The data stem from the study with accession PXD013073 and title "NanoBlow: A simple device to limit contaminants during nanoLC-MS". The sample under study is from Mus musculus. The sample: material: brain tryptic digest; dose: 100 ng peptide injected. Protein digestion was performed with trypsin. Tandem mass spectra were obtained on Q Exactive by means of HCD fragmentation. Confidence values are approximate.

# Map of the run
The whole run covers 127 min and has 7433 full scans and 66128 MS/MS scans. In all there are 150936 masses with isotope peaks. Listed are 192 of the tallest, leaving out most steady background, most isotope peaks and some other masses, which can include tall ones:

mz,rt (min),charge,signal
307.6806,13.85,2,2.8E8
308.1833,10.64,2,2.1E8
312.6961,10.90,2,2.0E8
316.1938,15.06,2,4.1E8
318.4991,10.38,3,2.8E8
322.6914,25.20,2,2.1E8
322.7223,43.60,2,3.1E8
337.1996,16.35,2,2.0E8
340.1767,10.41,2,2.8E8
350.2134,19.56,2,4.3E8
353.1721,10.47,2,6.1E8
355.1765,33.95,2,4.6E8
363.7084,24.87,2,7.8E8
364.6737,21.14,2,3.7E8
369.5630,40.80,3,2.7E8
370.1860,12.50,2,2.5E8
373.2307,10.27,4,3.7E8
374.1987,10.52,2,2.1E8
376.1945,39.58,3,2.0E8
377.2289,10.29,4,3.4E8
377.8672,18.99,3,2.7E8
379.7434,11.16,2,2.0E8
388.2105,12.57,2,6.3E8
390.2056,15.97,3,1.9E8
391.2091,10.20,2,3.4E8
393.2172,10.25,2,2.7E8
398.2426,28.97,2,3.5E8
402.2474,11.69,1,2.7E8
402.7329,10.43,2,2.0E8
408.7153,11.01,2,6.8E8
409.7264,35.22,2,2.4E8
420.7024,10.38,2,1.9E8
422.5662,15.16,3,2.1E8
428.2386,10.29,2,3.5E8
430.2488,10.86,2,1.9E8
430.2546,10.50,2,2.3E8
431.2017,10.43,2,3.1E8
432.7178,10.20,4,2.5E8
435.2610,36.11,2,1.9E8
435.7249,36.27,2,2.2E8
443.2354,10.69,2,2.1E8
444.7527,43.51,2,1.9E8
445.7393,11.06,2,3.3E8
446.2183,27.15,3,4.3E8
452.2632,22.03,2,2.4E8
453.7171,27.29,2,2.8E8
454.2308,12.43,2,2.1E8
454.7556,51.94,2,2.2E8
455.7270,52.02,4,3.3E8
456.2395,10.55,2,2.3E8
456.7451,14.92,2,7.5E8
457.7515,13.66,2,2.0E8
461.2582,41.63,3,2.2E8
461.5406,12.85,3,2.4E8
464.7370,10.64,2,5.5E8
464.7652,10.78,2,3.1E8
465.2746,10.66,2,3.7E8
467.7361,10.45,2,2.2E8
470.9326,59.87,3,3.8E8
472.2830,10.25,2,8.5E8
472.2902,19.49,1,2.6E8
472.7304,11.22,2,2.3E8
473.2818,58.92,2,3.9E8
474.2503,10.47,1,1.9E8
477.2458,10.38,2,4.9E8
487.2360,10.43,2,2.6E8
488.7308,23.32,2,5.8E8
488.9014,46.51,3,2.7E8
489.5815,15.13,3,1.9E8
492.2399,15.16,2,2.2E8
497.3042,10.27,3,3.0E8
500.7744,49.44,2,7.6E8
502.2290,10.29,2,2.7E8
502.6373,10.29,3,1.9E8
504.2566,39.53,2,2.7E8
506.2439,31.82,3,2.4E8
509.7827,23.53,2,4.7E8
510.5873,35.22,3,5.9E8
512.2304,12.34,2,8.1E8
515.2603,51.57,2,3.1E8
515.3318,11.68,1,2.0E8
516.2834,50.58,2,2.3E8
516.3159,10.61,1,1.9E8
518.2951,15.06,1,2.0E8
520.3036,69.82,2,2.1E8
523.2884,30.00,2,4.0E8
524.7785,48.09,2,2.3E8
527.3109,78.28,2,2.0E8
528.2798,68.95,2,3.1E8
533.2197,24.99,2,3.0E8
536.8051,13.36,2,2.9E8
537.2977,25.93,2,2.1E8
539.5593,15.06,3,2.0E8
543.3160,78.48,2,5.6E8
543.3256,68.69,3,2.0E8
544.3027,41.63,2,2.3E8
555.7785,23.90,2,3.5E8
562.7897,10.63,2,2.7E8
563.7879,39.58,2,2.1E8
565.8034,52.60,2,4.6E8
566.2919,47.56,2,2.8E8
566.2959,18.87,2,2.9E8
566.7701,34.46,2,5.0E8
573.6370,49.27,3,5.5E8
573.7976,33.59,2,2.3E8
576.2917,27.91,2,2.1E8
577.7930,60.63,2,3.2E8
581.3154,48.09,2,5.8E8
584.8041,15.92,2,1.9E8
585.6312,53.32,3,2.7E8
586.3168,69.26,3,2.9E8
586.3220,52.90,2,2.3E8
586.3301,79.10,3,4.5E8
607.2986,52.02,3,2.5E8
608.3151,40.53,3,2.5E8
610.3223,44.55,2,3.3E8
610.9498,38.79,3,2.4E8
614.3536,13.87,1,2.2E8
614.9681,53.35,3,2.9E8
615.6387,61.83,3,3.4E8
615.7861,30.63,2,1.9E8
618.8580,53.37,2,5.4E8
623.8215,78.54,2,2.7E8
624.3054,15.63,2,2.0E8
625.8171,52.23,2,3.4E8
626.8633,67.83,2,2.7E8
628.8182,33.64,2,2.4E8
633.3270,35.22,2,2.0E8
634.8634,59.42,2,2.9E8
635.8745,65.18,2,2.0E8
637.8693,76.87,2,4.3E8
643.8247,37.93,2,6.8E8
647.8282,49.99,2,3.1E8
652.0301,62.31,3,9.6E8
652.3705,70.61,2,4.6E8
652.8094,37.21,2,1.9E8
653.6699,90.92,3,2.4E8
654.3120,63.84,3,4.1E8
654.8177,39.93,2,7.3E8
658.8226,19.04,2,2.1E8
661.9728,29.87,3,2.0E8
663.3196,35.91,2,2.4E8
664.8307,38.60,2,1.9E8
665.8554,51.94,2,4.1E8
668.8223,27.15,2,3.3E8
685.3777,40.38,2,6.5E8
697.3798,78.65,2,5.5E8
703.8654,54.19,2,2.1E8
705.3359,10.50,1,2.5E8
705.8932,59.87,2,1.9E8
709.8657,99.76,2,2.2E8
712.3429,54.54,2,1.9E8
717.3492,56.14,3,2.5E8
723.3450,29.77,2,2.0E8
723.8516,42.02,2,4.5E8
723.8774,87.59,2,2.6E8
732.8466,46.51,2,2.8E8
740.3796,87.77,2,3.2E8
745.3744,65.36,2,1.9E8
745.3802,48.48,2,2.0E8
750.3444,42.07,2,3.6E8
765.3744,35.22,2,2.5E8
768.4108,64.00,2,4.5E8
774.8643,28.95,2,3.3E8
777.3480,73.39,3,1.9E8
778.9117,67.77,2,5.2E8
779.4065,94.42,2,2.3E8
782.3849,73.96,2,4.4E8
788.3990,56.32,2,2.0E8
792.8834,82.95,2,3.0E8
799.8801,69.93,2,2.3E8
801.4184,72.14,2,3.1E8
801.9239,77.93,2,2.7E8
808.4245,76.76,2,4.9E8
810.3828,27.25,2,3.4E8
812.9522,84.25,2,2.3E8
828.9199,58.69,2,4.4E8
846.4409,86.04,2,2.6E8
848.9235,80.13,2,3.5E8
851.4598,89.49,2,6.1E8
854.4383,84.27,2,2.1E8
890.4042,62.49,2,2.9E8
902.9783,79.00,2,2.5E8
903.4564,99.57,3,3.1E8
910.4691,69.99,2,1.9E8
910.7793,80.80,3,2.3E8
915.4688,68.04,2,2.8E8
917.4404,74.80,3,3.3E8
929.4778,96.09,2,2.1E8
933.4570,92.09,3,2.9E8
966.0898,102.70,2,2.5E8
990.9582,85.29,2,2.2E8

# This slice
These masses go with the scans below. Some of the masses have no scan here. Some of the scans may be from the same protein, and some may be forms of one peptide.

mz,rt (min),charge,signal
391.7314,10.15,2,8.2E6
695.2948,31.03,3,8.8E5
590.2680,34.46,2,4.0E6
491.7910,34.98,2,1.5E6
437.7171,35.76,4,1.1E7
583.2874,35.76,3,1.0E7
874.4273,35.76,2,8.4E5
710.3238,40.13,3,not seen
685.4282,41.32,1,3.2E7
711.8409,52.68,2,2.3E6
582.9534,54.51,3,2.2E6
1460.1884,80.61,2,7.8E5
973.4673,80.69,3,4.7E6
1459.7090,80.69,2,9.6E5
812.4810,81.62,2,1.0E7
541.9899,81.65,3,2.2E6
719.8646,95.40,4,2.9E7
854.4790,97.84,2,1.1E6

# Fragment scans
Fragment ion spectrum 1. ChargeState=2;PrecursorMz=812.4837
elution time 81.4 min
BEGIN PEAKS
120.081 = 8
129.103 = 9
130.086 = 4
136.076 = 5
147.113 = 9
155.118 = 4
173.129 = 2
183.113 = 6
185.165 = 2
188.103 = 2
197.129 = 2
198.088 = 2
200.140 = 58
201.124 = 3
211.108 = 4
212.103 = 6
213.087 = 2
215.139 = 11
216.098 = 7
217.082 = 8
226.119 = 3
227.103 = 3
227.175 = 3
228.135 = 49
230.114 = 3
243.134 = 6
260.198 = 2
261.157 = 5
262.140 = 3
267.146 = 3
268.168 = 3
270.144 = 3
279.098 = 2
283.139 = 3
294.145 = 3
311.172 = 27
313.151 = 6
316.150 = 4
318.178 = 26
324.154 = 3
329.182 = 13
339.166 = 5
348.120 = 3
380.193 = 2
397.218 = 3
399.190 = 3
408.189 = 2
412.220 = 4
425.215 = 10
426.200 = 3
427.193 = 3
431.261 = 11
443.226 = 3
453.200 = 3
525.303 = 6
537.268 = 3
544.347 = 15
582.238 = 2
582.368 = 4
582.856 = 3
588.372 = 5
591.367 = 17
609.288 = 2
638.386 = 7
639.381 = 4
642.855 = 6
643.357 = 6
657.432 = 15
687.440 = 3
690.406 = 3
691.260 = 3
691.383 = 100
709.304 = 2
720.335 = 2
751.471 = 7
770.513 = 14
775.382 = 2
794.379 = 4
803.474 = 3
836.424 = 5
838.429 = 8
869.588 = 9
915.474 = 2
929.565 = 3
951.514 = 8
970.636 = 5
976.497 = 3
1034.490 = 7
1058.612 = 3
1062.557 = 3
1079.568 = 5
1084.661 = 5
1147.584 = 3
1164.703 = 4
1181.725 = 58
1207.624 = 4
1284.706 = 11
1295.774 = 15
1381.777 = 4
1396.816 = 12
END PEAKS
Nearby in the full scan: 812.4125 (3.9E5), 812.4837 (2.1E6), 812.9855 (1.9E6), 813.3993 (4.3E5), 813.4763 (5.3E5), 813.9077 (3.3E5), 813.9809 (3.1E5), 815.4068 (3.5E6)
Annotation:
- 129.103: y1-H2O
- 130.086: y1-NH3
- 147.113: y1
- 173.129: int. TV-CO
- 183.113: int. TV-H2O
- 188.103: int. TN-CO
- 197.129: int. LT-H2O
- 198.088: int. TN-H2O
- 200.140: a2
- 201.124: int. TV
- 211.108: b2-NH3
- 212.103: int. NP
- 215.139: int. LT
- 216.098: int. TN
- 227.175: int. II
- 228.135: b2
- 261.157: y2
- 311.172: b3-H2O
- 313.151: int. TNP
- 318.178: y3
- 329.182: b3
- 412.220: int. PNTV
- 425.215: b4-H2O
- 426.200: b4-NH3
- 427.193: int. TNPN
- 431.261: y4
- 443.226: b4
- 525.303: int. PNTVI
- 544.347: y5
- 582.368: y11-H2O²⁺
- 582.856: y11-NH3²⁺
- 591.367: y11²⁺
- 638.386: int. PNTVII
- 639.381: y12-H2O²⁺
- 657.432: y6
- 690.406: y13-NH3²⁺
- 770.513: y7
- 803.474: parent-H2O²⁺
- 836.424: b8-H2O
- 869.588: y8
- 970.636: y9
- 1164.703: y11-NH3
- 1181.725: y11
- 1295.774: y12
- 1396.816: y13
Top candidate: NLTNPNTVIILIGNK
Confidence: 99%
Runners-up: none in contention

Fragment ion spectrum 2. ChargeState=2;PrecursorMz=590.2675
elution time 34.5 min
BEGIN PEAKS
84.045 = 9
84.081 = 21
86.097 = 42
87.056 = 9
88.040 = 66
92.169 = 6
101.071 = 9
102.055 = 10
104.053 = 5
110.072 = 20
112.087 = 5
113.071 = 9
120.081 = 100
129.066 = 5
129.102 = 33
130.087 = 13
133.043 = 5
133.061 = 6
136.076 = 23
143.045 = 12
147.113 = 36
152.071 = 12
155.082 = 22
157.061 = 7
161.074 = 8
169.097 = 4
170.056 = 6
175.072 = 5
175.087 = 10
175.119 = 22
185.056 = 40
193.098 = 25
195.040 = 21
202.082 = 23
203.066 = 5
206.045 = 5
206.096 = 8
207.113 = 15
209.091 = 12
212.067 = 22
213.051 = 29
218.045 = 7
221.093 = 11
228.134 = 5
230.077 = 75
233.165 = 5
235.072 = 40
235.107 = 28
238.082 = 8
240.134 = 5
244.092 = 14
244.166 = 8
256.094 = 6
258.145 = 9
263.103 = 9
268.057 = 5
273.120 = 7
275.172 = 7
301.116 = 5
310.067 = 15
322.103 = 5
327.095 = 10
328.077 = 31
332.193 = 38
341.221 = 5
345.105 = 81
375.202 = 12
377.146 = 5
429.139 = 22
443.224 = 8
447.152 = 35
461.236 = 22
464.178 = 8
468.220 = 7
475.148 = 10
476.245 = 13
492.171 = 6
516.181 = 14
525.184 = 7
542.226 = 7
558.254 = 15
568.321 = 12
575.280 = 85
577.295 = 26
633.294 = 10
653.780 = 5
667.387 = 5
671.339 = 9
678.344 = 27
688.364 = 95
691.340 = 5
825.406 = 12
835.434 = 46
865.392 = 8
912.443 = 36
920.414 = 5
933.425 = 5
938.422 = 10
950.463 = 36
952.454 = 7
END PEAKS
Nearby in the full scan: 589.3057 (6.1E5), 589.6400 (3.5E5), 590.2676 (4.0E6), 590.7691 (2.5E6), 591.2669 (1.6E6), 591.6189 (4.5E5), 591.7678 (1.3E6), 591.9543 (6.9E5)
Annotation:
- 84.045: immonium E-H2O
- 84.081: immonium K-NH3
- 86.097: immonium L/I
- 87.056: immonium N
- 88.040: a1
- 101.071: immonium Q
- 102.055: immonium E
- 120.081: immonium F
- 129.102: y1-H2O
- 130.087: y1-NH3
- 147.113: y1
- 202.082: a2
- 212.067: b2-H2O
- 213.051: b2-NH3
- 228.134: int. LN
- 230.077: b2
- 235.107: int. DF-CO
- 244.092: int. NE
- 258.145: y2-NH3
- 263.103: int. DF
- 275.172: y2
- 301.116: int. NEG
- 327.095: b3-H2O
- 328.077: b3-NH3
- 332.193: y3
- 345.105: b3
- 375.202: int. FLN
- 377.146: int. NDF
- 443.224: y4-H2O
- 461.236: y4
- 464.178: a4
- 475.148: b4-NH3
- 492.171: b4
- 558.254: y5-NH3
- 575.280: y5
- 671.339: y6-NH3
- 688.364: y6
- 835.434: y7
- 933.425: y8-NH3
- 950.463: y8
Top candidate: DNDFLNEGQK
Confidence: 65%
Runners-up: DNDFINEGQK - 30%

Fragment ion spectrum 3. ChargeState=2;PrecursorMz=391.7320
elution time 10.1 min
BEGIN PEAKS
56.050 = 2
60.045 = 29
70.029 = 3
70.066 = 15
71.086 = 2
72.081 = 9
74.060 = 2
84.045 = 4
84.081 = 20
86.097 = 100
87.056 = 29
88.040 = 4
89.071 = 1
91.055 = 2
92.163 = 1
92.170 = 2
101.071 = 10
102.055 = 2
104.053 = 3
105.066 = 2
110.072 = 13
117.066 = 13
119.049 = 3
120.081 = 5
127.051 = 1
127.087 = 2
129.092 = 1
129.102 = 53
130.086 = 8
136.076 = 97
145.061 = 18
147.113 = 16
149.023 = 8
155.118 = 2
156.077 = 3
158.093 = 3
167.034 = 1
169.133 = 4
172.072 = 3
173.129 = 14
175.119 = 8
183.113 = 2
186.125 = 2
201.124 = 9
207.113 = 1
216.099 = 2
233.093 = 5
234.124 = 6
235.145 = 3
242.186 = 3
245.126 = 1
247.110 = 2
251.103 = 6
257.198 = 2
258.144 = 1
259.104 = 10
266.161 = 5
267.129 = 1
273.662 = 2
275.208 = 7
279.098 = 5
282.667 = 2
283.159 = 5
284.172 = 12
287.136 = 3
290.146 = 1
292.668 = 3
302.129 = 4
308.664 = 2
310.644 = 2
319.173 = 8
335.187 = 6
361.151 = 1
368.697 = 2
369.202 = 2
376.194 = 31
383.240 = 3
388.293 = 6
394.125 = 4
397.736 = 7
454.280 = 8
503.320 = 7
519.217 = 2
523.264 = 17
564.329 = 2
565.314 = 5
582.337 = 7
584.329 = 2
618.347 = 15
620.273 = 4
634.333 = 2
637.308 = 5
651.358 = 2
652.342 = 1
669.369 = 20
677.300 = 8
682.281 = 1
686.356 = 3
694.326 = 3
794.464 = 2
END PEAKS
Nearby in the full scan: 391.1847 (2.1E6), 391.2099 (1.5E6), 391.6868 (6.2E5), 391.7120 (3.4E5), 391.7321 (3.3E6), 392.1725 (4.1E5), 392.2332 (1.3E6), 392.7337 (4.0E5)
Annotation:
- 60.045: immonium S
- 72.081: immonium V
- 84.045: immonium Q-NH3
- 84.081: immonium K-NH3
- 86.097: immonium L/I
- 101.071: immonium Q
- 110.072: immonium H
- 129.102: y1-H2O
- 130.086: y1-NH3
- 147.113: y1
- 173.129: a2
- 183.113: b2-H2O
- 201.124: b2
- 266.161: y2-H2O
- 283.159: y5-NH3²⁺
- 284.172: y2
- 287.136: int. SQA
- 335.187: y6²⁺
- 383.240: y3
- 454.280: y4
- 565.314: y5-NH3
- 582.337: y5
- 651.358: y6-H2O
- 652.342: y6-NH3
- 669.369: y6
Top candidate: LSQAVHK
Confidence: 99%
Runners-up: none in contention
Further peaks fit a co-eluting peptide: SGNFGGSR, charge 2, m/z 391.18; its peaks: b2 145.061, y1 175.119, b3 259.104, y3 319.173, y4 376.194, y5 523.264, y6 637.308, y7 694.326

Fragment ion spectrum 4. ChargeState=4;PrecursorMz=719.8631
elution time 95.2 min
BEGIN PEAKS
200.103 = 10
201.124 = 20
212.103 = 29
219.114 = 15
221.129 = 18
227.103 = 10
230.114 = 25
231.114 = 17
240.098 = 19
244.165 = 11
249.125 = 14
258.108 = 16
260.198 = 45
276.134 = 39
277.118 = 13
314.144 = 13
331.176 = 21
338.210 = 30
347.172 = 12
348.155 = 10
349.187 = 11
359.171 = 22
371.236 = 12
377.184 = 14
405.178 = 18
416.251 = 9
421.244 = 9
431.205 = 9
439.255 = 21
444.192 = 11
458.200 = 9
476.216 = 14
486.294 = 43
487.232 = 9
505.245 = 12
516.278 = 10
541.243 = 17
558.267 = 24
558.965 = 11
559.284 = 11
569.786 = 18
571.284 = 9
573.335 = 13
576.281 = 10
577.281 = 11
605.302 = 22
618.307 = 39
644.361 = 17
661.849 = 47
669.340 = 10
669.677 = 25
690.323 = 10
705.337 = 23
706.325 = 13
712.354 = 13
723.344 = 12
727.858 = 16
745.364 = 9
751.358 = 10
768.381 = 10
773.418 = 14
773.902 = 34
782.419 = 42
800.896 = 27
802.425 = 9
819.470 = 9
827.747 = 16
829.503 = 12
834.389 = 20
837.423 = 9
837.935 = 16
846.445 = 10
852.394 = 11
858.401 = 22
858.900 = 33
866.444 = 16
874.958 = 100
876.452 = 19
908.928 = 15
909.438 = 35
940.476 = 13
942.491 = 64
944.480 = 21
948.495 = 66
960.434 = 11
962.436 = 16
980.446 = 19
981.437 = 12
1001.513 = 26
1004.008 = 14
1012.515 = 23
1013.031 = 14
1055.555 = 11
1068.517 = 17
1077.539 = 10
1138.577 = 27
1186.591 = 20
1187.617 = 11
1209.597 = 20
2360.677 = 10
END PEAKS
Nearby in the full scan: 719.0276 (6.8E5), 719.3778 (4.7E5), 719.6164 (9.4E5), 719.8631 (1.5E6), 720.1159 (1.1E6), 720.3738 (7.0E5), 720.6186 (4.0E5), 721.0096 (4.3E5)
Annotation:
- 200.103: int. QA
- 212.103: b3-H2O
- 219.114: int. AF
- 221.129: int. TF-CO
- 227.103: int. PE
- 230.114: b3
- 231.114: int. TF-H2O
- 240.098: int. EQ-H2O
- 249.125: int. TF
- 258.108: int. EQ
- 260.198: y2
- 276.134: int. FQ
- 277.118: int. FE
- 314.144: int. GQQ
- 347.172: int. FQA
- 348.155: int. AFE
- 349.187: a4
- 359.171: b4-H2O
- 377.184: b4
- 405.178: int. FEQ
- 476.216: int. QAFE
- 486.294: y4
- 487.232: b5-H2O
- 505.245: b5
- 558.267: b6-H2O
- 569.786: y10²⁺
- 573.335: y5
- 576.281: b6
- 577.281: b6 M+1
- 605.302: y11²⁺
- 644.361: y6
- 661.849: y12²⁺
- 705.337: b7-H2O
- 706.325: b7-NH3
- 723.344: b7
- 768.381: b21³⁺
- 773.418: y14-H2O²⁺
- 773.902: y14-NH3²⁺
- 782.419: y14²⁺
- 834.389: b8-H2O
- 837.935: y15-NH3²⁺
- 846.445: y15²⁺
- 852.394: b8
- 866.444: y16-NH3²⁺
- 874.958: y16²⁺
- 944.480: y8
- 948.495: y17²⁺
- 962.436: b9-H2O
- 980.446: b9
- 1001.513: y9
- 1004.008: y18-NH3²⁺
- 1012.515: y18²⁺
- 1068.517: y19-NH3²⁺
- 1138.577: y10
- 1209.597: y11
Top candidate: AGTFQAFEQFGQQLLAHGHYASPEIK at M+1
Confidence: 60%
Runners-up: AGTFQAFEQ[Deamidated]FGQQLLAHGHYASPEIK - 30%

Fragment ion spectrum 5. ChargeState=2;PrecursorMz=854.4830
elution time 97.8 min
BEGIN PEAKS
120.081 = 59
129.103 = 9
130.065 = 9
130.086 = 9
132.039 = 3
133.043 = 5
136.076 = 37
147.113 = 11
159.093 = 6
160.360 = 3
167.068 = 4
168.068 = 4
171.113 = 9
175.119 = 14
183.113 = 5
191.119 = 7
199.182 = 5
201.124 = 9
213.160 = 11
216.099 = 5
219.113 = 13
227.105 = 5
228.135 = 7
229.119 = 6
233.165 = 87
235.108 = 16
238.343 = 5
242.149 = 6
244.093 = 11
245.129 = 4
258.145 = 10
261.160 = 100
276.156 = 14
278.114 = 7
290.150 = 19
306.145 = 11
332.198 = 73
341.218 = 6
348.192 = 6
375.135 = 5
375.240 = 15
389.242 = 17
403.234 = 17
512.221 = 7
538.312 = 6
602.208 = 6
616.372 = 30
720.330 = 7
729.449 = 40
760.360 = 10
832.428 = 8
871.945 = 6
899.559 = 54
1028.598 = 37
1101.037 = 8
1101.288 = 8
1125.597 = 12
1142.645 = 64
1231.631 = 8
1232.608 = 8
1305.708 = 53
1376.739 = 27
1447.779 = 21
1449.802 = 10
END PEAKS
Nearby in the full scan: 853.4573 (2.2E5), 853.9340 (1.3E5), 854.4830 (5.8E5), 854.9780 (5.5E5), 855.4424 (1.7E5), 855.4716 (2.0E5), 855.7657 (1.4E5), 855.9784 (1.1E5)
Annotation:
- 120.081: immonium F
- 129.103: y1-H2O
- 130.086: y1-NH3
- 136.076: immonium Y
- 147.113: y1
- 171.113: int. GI
- 191.119: int. FA-CO
- 216.099: int. NE-CO
- 219.113: int. FA
- 228.135: int. IN
- 233.165: a2
- 235.108: int. AY
- 244.093: int. NE
- 258.145: y2-H2O
- 261.160: b2
- 276.156: y2
- 278.114: int. YN
- 290.150: int. FAA
- 306.145: int. AAY
- 332.198: b3
- 341.218: int. IIN
- 375.240: a4
- 389.242: y3
- 403.234: b4
- 616.372: y5
- 729.449: y6
- 899.559: y8
- 1028.598: y9
- 1142.645: y10
- 1305.708: y11
- 1376.739: y12
- 1447.779: y13
Top candidate: LFAAYNEGIINLLEK
Confidence: 90%
Runners-up: none in contention

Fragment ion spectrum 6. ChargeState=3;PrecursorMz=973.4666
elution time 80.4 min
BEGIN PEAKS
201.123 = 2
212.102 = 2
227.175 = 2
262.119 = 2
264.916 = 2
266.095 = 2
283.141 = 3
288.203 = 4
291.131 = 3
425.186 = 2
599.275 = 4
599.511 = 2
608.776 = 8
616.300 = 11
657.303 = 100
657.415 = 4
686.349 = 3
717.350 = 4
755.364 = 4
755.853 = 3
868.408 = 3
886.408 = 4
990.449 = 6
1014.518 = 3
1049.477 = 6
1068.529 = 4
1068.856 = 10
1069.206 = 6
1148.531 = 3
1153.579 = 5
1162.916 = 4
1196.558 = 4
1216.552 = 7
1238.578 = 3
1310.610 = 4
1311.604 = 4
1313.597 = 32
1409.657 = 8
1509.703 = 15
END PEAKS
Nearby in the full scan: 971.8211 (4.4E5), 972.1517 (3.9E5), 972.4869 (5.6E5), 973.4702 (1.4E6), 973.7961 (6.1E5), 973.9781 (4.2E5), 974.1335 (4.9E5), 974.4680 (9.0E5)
Annotation:
- 201.123: int. LS
- 227.175: b2
- 262.119: int. FN
- 288.203: y2
- 608.776: y11²⁺
- 657.303: y12²⁺
- 717.350: y6
- 755.364: y14²⁺
- 868.408: b8-H2O
- 886.408: b8
- 990.449: y9
- 1049.477: b9
- 1196.558: b10
- 1216.552: y11
- 1313.597: y12
- 1409.657: b12
- 1509.703: y14
Top candidate: LLSQEEGEYFNVPVPPEGSEGNEELR
Confidence: 90%
Runners-up: none in contention

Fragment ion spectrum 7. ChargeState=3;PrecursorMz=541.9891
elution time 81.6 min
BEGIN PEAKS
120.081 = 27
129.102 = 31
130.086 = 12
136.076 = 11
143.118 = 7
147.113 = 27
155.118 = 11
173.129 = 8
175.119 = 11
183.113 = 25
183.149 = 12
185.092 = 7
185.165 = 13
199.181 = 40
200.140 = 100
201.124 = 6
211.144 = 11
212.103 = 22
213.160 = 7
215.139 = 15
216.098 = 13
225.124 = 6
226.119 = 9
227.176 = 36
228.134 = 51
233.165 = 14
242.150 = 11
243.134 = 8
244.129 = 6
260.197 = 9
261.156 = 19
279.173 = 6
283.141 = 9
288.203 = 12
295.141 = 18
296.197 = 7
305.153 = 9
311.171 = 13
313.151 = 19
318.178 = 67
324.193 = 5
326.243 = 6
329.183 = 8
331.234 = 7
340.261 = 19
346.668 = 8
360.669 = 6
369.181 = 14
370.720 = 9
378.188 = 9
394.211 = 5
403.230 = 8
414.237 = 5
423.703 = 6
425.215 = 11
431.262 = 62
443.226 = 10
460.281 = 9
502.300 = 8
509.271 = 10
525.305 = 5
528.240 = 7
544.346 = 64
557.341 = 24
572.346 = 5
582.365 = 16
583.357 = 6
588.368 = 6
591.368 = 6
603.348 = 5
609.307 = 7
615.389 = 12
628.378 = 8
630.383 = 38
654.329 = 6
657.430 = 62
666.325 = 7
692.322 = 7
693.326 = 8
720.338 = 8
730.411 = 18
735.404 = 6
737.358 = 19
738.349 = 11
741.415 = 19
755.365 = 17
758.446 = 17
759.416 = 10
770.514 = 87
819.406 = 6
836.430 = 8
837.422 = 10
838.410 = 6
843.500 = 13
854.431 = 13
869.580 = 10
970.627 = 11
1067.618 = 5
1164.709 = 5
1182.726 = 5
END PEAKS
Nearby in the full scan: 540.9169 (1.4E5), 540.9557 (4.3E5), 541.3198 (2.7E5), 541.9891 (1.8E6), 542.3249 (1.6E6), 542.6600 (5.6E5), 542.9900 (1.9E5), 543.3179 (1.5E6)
The same neutral mass as scan 1, in a different charge state and at about the same time. Recurring here: scan 1's y3, y4, y5, y6, y7, y8, y9 and y11²⁺.
Annotation:
- 129.102: y1-H2O
- 130.086: y1-NH3
- 147.113: y1
- 173.129: int. TV-CO
- 183.113: int. TV-H2O
- 185.165: int. VI-CO
- 199.181: int. II-CO
- 200.140: a2
- 201.124: int. TV
- 212.103: int. NP
- 213.160: int. VI
- 215.139: int. LT
- 216.098: int. TN
- 227.176: int. II
- 228.134: b2
- 244.129: y2-NH3
- 261.156: y2
- 295.141: int. TNP-H2O
- 311.171: b3-H2O
- 313.151: int. TNP
- 318.178: y3
- 326.243: int. VII
- 329.183: b3
- 340.261: int. IIL
- 414.237: y4-NH3
- 425.215: b4-H2O
- 431.262: y4
- 443.226: b4
- 525.305: int. PNTVI
- 544.346: y5
- 582.365: y11-H2O²⁺
- 591.368: y11²⁺
- 657.430: y6
- 737.358: b7-H2O
- 738.349: b7-NH3
- 755.365: b7
- 770.514: y7
- 836.430: b8-H2O
- 854.431: b8
- 869.580: y8
- 970.627: y9
- 1164.709: y11-NH3
Top candidate: NLTNPNTVIILIGNK
Confidence: 99%
Runners-up: none in contention

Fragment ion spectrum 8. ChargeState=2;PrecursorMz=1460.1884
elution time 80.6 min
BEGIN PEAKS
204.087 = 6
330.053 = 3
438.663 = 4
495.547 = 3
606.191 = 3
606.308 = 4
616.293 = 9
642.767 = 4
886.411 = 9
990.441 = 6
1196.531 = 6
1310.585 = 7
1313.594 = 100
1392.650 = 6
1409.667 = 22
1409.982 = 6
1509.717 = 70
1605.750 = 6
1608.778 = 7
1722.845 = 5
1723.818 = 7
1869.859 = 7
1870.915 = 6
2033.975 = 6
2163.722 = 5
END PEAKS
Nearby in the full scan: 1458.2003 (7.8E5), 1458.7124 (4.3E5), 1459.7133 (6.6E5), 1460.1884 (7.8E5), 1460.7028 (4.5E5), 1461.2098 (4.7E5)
Annotation:
- 886.411: b8
- 990.441: y9
- 1196.531: b10
- 1310.585: b11
- 1313.594: y12
- 1392.650: b12-NH3
- 1409.667: b12
- 1509.717: y14
- 1605.750: b14
- 1608.778: y15
- 1722.845: y16
Top candidate: LLSQEEGEYFNVPVPPEGSEGNEELR at M+1
Confidence: 60%
Runners-up: none in contention

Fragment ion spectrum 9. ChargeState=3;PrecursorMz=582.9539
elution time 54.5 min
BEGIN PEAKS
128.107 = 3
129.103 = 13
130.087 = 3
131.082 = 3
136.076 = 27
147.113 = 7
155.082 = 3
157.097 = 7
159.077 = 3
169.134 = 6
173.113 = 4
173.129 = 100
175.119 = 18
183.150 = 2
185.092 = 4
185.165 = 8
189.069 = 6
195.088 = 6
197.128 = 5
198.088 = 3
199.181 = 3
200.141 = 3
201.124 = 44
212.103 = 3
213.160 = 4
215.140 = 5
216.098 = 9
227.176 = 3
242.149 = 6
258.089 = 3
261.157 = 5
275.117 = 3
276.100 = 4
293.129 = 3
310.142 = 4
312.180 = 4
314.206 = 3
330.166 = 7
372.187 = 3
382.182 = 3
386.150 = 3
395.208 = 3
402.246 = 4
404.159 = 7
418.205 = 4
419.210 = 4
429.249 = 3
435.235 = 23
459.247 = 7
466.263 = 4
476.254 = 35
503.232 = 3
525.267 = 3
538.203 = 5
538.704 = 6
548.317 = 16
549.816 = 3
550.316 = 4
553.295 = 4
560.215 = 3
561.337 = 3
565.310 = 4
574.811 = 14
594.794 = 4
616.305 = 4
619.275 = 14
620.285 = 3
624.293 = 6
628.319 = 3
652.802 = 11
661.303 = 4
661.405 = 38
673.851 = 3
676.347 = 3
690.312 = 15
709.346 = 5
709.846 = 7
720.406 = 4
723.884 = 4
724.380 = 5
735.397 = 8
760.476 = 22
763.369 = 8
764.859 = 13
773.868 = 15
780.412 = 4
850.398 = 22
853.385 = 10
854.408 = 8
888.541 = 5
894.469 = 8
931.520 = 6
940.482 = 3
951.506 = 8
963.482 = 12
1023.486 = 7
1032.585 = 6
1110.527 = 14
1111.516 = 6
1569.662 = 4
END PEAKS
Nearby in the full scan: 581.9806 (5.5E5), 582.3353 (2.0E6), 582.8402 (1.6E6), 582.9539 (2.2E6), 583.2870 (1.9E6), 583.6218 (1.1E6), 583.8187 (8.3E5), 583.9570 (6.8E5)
Annotation:
- 136.076: immonium Y
- 173.129: a2
- 175.119: y1
- 195.088: int. GH
- 201.124: b2
- 310.142: y4²⁺
- 312.180: y2
- 330.166: b3
- 459.247: y3
- 619.275: y4
- 624.293: y10²⁺
- 652.802: y11²⁺
- 690.312: y5
- 709.346: y12²⁺
- 709.846: y12²⁺ M+1
- 763.369: b8-H2O
- 764.859: y13-H2O²⁺
- 773.868: y13²⁺
- 853.385: y6
- 894.469: b9
- 1023.486: y8
- 1110.527: y9
Top candidate: SLELGHSGLYAC[Carbamidomethyl]FHR
Confidence: 99%
Runners-up: none in contention

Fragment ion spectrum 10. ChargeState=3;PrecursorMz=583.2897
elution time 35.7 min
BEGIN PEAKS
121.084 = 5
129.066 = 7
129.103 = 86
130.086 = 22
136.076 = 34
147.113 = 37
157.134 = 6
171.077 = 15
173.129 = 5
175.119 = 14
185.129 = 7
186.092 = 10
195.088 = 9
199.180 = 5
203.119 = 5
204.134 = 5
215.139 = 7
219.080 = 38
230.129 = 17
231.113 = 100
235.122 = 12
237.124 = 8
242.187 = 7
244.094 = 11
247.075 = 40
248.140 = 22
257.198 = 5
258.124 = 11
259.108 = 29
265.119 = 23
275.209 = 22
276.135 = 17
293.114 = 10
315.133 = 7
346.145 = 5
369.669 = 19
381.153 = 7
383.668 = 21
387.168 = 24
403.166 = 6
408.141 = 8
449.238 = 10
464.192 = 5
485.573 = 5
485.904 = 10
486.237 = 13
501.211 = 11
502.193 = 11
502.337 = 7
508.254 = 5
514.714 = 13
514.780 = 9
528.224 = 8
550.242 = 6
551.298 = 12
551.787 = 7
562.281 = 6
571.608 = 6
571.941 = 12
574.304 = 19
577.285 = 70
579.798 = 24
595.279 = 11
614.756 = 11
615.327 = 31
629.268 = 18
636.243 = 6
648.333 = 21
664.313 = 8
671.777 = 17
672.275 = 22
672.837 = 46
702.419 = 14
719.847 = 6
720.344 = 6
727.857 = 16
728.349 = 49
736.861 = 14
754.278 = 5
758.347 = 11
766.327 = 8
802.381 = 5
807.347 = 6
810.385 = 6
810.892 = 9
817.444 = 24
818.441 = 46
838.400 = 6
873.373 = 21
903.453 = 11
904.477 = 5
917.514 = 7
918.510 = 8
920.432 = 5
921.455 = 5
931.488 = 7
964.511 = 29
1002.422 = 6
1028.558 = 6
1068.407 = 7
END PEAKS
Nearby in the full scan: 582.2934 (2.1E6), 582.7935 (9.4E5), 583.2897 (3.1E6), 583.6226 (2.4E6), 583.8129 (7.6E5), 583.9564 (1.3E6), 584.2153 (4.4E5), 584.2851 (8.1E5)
Annotation:
- 129.066: int. AG
- 129.103: y1-H2O
- 130.086: y1-NH3
- 147.113: y1
- 195.088: int. GH
- 242.187: int. IK
- 244.094: int. QD
- 248.140: a2
- 257.198: y2-H2O
- 258.124: b2-H2O
- 259.108: b2-NH3
- 275.209: y2
- 276.135: b2
- 315.133: int. QDA
- 381.153: int. DAGH
- 383.668: b7-H2O²⁺
- 387.168: b3-NH3
- 501.211: b4-H2O
- 502.193: b4-NH3
- 502.337: y4
- 514.714: b9-H2O²⁺
- 550.242: b10-H2O²⁺
- 577.285: parent-H2O³⁺
- 579.798: y10²⁺
- 614.756: b11-H2O²⁺
- 615.327: y11²⁺
- 629.268: b6-H2O
- 664.313: y12-NH3²⁺
- 671.777: b12-H2O²⁺
- 672.275: b12-NH3²⁺
- 672.837: y12²⁺
- 702.419: y6
- 727.857: y13-H2O²⁺
- 728.349: y13-NH3²⁺
- 736.861: y13²⁺
- 766.327: b7-H2O
- 817.444: y7
- 964.511: y8
Top candidate: QFQDAGHFDAENIKK
Confidence: 99%
Runners-up: none in contention

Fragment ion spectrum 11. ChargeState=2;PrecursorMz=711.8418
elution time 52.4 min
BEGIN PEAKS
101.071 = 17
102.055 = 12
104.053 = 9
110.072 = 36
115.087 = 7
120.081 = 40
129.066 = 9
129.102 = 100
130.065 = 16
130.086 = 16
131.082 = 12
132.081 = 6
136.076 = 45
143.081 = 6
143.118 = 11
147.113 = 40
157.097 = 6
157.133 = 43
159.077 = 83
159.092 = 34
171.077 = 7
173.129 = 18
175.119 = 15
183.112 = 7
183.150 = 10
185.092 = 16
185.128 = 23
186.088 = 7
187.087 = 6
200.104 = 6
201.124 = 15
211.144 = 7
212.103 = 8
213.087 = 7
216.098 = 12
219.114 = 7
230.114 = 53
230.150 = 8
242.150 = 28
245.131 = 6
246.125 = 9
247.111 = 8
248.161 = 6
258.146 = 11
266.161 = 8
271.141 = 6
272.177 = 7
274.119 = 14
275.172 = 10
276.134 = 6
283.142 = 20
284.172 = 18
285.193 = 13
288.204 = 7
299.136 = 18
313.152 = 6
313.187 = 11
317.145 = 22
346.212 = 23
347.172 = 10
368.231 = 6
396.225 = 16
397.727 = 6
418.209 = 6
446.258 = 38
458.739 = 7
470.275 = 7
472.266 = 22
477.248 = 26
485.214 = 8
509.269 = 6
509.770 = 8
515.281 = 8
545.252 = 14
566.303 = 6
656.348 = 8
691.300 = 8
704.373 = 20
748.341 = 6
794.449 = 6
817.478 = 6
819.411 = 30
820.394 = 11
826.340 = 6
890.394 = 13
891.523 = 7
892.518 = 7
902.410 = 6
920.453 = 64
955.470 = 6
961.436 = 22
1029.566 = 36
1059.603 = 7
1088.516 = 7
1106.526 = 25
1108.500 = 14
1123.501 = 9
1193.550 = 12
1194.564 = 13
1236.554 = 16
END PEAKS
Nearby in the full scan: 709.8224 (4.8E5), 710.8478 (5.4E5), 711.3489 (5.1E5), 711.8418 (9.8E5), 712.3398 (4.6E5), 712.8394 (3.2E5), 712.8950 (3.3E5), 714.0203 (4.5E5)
Annotation:
- 101.071: immonium Q
- 104.053: immonium M
- 129.102: y1-H2O
- 130.086: y1-NH3
- 131.082: a2
- 147.113: y1
- 159.077: b2
- 159.092: immonium W
- 212.103: b3-H2O
- 216.098: int. GAS
- 230.114: b3
- 258.146: y2-NH3
- 275.172: y2
- 299.136: b4-H2O
- 317.145: b4
- 346.212: y3
- 477.248: y4
- 485.214: b5-H2O
- 545.252: y9-NH3²⁺
- 704.373: y6
- 819.411: y7
- 920.453: y8
- 1088.516: y9-H2O
- 1106.526: y9
- 1193.550: y10
Top candidate: TGASWTDNIMAQK
Confidence: 99%
Runners-up: none in contention

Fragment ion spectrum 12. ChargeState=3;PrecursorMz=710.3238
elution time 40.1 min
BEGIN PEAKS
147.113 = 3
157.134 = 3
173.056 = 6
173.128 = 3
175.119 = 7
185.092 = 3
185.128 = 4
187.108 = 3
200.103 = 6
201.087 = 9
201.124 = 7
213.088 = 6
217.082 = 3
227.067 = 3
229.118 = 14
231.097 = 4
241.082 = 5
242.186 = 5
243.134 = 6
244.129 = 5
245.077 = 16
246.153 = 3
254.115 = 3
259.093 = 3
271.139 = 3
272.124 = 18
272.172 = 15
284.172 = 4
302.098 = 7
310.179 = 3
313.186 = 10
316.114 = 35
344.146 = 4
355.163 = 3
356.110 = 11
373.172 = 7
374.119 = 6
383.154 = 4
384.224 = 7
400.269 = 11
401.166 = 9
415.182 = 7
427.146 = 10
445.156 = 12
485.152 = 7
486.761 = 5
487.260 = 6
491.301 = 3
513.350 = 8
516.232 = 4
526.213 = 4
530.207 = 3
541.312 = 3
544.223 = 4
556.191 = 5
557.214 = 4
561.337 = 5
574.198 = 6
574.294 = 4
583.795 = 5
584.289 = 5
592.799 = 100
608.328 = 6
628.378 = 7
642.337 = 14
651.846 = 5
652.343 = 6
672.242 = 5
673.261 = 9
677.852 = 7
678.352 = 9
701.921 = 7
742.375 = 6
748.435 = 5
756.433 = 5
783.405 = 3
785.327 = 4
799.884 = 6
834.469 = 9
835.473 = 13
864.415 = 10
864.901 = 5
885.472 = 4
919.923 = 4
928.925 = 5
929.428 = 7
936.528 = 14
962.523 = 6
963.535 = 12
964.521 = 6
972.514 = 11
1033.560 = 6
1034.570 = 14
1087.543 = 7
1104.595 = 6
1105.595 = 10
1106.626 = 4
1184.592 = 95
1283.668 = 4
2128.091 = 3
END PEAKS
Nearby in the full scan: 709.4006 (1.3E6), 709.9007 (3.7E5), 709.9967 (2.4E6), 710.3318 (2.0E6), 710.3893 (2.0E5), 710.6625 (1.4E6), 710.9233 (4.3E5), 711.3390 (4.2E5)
Annotation:
- 173.056: b2
- 175.119: y1
- 185.092: int. PD-CO
- 201.087: int. EA
- 201.124: int. VE-CO
- 213.088: int. PD
- 217.082: int. SE
- 227.067: int. ED-H2O
- 229.118: int. VE
- 231.097: int. EE-CO
- 241.082: int. EE-H2O
- 242.186: int. IK
- 244.129: a3
- 245.077: int. ED
- 254.115: b3-H2O
- 259.093: int. EE
- 272.124: b3
- 272.172: y2
- 316.114: int. DEA
- 344.146: int. DVE
- 356.110: int. EED-H2O
- 373.172: a4
- 374.119: int. EED
- 383.154: b4-H2O
- 400.269: y3
- 401.166: b4
- 415.182: int. DEAV
- 445.156: int. EDEA
- 486.761: y8²⁺
- 487.260: y8²⁺ M+1
- 513.350: y4
- 530.207: b5
- 583.795: y10-H2O²⁺
- 584.289: y10-NH3²⁺
- 592.799: y10²⁺
- 628.378: y5
- 642.337: y11²⁺
- 677.852: y12²⁺
- 678.352: y12²⁺ M+1
- 742.375: y13²⁺
- 756.433: y6
- 799.884: y14²⁺
- 864.415: y15²⁺
- 885.472: y7
- 919.923: y16-H2O²⁺
- 928.925: y16²⁺
- 929.428: y16²⁺ M+1
- 972.514: y8
- 1087.543: y9
- 1184.592: y10
- 1283.668: y11
Top candidate: GDVEEDEAVPDSEQDIKPR at M+1
Confidence: 90%
Runners-up: none in contention

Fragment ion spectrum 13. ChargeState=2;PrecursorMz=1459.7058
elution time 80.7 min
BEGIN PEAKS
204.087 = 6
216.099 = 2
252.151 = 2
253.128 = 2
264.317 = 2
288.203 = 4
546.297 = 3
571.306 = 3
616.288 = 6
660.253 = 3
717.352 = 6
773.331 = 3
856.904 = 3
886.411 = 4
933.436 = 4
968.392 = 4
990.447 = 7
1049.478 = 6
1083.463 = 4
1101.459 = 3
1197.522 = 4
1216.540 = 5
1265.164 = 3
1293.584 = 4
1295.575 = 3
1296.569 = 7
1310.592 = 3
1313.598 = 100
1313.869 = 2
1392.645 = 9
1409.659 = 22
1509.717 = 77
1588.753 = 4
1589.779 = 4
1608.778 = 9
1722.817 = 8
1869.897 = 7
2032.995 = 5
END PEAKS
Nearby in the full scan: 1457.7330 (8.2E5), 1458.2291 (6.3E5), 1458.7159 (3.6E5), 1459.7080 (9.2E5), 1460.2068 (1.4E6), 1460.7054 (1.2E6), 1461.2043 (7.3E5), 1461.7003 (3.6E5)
Same neutral mass as scan 6, at another charge and at about the same time. Recurring here: that scan's b9, b12, y2, y6, y9, y11, y12 and y14.
Annotation:
- 216.099: int. SQ
- 288.203: y2
- 546.297: y4
- 571.306: b5
- 717.352: y6
- 886.411: b8
- 933.436: y8
- 990.447: y9
- 1049.478: b9
- 1216.540: y11
- 1295.575: y12-H2O
- 1296.569: y12-NH3
- 1310.592: b11
- 1313.598: y12
- 1392.645: b12-NH3
- 1409.659: b12
- 1509.717: y14
- 1588.753: b14-NH3
- 1608.778: y15
- 1722.817: y16
- 1869.897: y17
Top candidate: LLSQEEGEYFNVPVPPEGSEGNEELR
Confidence: 99%
Runners-up: none in contention

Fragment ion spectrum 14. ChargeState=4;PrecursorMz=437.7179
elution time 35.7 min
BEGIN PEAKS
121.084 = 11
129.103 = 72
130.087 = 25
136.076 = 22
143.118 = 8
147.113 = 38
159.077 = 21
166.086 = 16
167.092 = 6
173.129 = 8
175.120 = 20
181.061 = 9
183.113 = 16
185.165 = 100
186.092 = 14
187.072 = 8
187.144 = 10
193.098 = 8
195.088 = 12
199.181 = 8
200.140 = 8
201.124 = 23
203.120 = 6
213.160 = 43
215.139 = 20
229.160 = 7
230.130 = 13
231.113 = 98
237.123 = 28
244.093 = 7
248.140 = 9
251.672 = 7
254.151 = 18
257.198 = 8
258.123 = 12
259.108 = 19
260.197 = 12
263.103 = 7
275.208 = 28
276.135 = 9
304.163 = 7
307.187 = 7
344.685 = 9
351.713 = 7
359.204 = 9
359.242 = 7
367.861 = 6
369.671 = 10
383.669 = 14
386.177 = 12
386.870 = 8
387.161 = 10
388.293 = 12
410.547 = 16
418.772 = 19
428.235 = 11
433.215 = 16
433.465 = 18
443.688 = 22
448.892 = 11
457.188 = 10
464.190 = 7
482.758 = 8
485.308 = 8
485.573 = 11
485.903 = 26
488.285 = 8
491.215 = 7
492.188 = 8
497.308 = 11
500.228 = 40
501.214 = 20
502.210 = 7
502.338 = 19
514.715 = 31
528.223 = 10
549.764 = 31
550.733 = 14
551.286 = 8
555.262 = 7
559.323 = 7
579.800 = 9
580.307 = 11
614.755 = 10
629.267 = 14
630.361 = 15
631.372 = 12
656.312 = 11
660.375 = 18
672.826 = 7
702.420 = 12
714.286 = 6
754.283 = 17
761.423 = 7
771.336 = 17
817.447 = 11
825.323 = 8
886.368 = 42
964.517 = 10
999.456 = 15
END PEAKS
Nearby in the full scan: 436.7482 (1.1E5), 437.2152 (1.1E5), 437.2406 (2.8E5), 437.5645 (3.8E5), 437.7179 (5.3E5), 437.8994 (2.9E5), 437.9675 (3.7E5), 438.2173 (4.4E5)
Same neutral mass as scan 10, in a different charge state and at about the same time. Recurring here: scan 10's y1, y2, y4, y6, y7, y8, y10²⁺ and y12²⁺.
Annotation:
- 129.103: y1-H2O
- 130.087: y1-NH3
- 147.113: y1
- 244.093: int. DAG
- 248.140: a2
- 251.672: y4²⁺
- 257.198: y2-H2O
- 258.123: b2-H2O
- 259.108: b2-NH3
- 275.208: y2
- 276.135: b2
- 307.187: y5-H2O²⁺
- 351.713: y6²⁺
- 367.861: y9³⁺
- 383.669: b7-H2O²⁺
- 386.177: b3-H2O
- 386.870: y10³⁺
- 387.161: b3-NH3
- 388.293: y3
- 410.547: y11³⁺
- 433.215: parent-H2O⁴⁺
- 433.465: parent-NH3⁴⁺
- 448.892: y12³⁺
- 457.188: int. GHFD
- 482.758: y8²⁺
- 485.308: y4-NH3
- 501.214: b4-H2O
- 502.338: y4
- 514.715: b9-H2O²⁺
- 550.733: b10-NH3²⁺
- 551.286: y9²⁺
- 579.800: y10²⁺
- 580.307: y10²⁺ M+1
- 614.755: b11-H2O²⁺
- 629.267: b6-H2O
- 631.372: y5
- 672.826: y12²⁺
- 702.420: y6
- 817.447: y7
- 964.517: y8
Top candidate: QFQDAGHFDAENIKK
Confidence: 99%
Runners-up: none in contention
Further peaks fit a co-eluting peptide: VLVLDDTNHER, charge 3, m/z 437.56; its peaks: y1 175.120, b2 213.160, y2 304.163, y4 555.262, y5 656.312, y6 771.336, y7 886.368, y8 999.456

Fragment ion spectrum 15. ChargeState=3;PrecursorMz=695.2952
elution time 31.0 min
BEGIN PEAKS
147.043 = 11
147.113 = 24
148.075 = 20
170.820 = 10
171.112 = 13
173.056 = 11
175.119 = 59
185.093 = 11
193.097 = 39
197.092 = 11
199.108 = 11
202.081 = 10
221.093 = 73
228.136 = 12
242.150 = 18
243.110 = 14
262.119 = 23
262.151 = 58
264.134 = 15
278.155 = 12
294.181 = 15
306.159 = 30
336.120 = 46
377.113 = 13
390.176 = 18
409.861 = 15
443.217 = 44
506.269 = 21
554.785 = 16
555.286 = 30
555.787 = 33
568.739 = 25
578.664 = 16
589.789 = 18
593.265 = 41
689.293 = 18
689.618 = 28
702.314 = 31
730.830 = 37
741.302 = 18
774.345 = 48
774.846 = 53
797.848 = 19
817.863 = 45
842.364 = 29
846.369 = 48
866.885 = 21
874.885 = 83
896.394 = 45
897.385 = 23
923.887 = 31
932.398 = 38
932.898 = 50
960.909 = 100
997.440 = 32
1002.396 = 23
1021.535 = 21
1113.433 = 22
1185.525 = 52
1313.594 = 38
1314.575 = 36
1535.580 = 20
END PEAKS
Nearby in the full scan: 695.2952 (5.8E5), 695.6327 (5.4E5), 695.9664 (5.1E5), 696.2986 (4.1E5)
Annotation:
- 173.056: int. GD
- 175.119: y1
- 193.097: a2
- 202.081: int. GGS
- 221.093: b2
- 306.159: y2
- 336.120: b3
- 443.217: y3
- 593.265: y10²⁺
- 689.293: parent-H2O³⁺
- 689.618: parent-NH3³⁺
- 702.314: y5
- 730.830: y12²⁺
- 774.345: y13²⁺
- 774.846: y13²⁺ M+1
- 817.863: y14²⁺
- 846.369: y15²⁺
- 874.885: y16²⁺
- 896.394: y7
- 923.887: y17-NH3²⁺
- 932.398: y17²⁺
- 932.898: y17²⁺ M+1
- 960.909: y18²⁺
- 997.440: y8
- 1185.525: y10
- 1313.594: y11
Top candidate: YGDGGSSFQSTTGHC[Carbamidomethyl]VHMR
Confidence: 99%
Runners-up: none in contention

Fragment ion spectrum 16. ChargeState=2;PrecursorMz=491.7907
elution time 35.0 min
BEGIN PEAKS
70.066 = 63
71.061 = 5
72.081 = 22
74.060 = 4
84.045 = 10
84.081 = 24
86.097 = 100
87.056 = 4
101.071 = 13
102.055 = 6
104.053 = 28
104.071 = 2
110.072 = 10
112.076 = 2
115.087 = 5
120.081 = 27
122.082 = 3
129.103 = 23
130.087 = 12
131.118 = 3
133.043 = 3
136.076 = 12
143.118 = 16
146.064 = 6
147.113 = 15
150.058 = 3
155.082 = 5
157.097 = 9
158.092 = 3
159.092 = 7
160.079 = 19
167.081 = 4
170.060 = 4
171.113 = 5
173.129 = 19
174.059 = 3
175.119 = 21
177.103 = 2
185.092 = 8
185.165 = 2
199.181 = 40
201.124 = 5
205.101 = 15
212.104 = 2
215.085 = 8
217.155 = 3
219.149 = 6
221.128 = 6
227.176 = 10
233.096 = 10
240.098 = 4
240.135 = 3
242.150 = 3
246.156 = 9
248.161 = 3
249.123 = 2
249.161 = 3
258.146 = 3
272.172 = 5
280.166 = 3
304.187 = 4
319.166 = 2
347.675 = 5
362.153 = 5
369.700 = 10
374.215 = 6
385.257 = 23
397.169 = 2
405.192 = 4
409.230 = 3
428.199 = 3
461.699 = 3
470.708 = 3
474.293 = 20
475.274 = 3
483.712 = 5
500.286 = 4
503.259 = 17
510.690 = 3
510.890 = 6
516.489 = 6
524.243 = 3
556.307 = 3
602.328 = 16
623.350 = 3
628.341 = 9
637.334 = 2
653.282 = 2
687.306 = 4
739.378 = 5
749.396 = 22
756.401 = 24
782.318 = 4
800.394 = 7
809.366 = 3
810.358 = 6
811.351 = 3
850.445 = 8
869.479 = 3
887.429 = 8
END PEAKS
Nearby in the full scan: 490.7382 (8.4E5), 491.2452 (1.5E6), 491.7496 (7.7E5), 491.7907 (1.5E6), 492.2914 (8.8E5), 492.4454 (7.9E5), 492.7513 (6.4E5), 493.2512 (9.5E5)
Annotation:
- 70.066: immonium P
- 84.045: immonium Q-NH3
- 86.097: immonium L/I
- 101.071: immonium Q
- 158.092: y1-NH3
- 175.119: y1
- 199.181: a2
- 227.176: b2
- 369.700: y6-H2O²⁺
- 385.257: y3
- 500.286: y4
- 628.341: y5
- 739.378: y6-NH3
- 756.401: y6
- 869.479: y7
Top candidate: IIQQDPLR
Confidence: 99%
Runners-up: none in contention
Further peaks fit a co-eluting peptide: MTFVEAQR, charge 2, m/z 491.25; its peaks: b2 233.096, y3 374.215, y4 503.259, y5 602.328, y6 749.396, y7 850.445

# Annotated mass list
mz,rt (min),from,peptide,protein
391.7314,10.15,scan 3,LSQAVHK,Serpina1a (or a close relative)
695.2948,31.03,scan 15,YGDGGSSFQSTTGHC[Carbamidomethyl]VHMR,Hnrnph2
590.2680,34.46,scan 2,DNDFLNEGQK (I or L uncertain),Pip4k2b (or a close relative)
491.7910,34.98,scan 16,IIQQDPLR,Slc27a4
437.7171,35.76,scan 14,QFQDAGHFDAENIKK,Sptan1
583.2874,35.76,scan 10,QFQDAGHFDAENIKK,Sptan1
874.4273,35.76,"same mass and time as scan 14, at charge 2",QFQDAGHFDAENIKK,Sptan1
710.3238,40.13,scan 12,GDVEEDEAVPDSEQDIKPR at M+1,Tnpo2
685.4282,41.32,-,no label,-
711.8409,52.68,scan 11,TGASWTDNIMAQK,Arpin
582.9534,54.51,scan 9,SLELGHSGLYAC[Carbamidomethyl]FHR,Cntfr
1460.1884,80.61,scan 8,LLSQEEGEYFNVPVPPEGSEGNEELR at M+1 (uncertain),"Prkcb, if the peptide is right"
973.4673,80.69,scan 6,LLSQEEGEYFNVPVPPEGSEGNEELR,Prkcb
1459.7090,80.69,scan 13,LLSQEEGEYFNVPVPPEGSEGNEELR,Prkcb
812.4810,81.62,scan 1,NLTNPNTVIILIGNK,Rab14
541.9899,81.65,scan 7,NLTNPNTVIILIGNK,Rab14
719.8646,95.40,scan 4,AGTFQAFEQFGQQLLAHGHYASPEIK at M+1 (uncertain),Sptan1
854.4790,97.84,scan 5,LFAAYNEGIINLLEK,Picalm

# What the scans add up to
- Scans 4, 10 and 14: 2 peptides of Spectrin alpha chain, non-erythrocytic 1 (Sptan1, P16546). These scans cover residues 743-757 and 1392-1417 of its 2472 residues.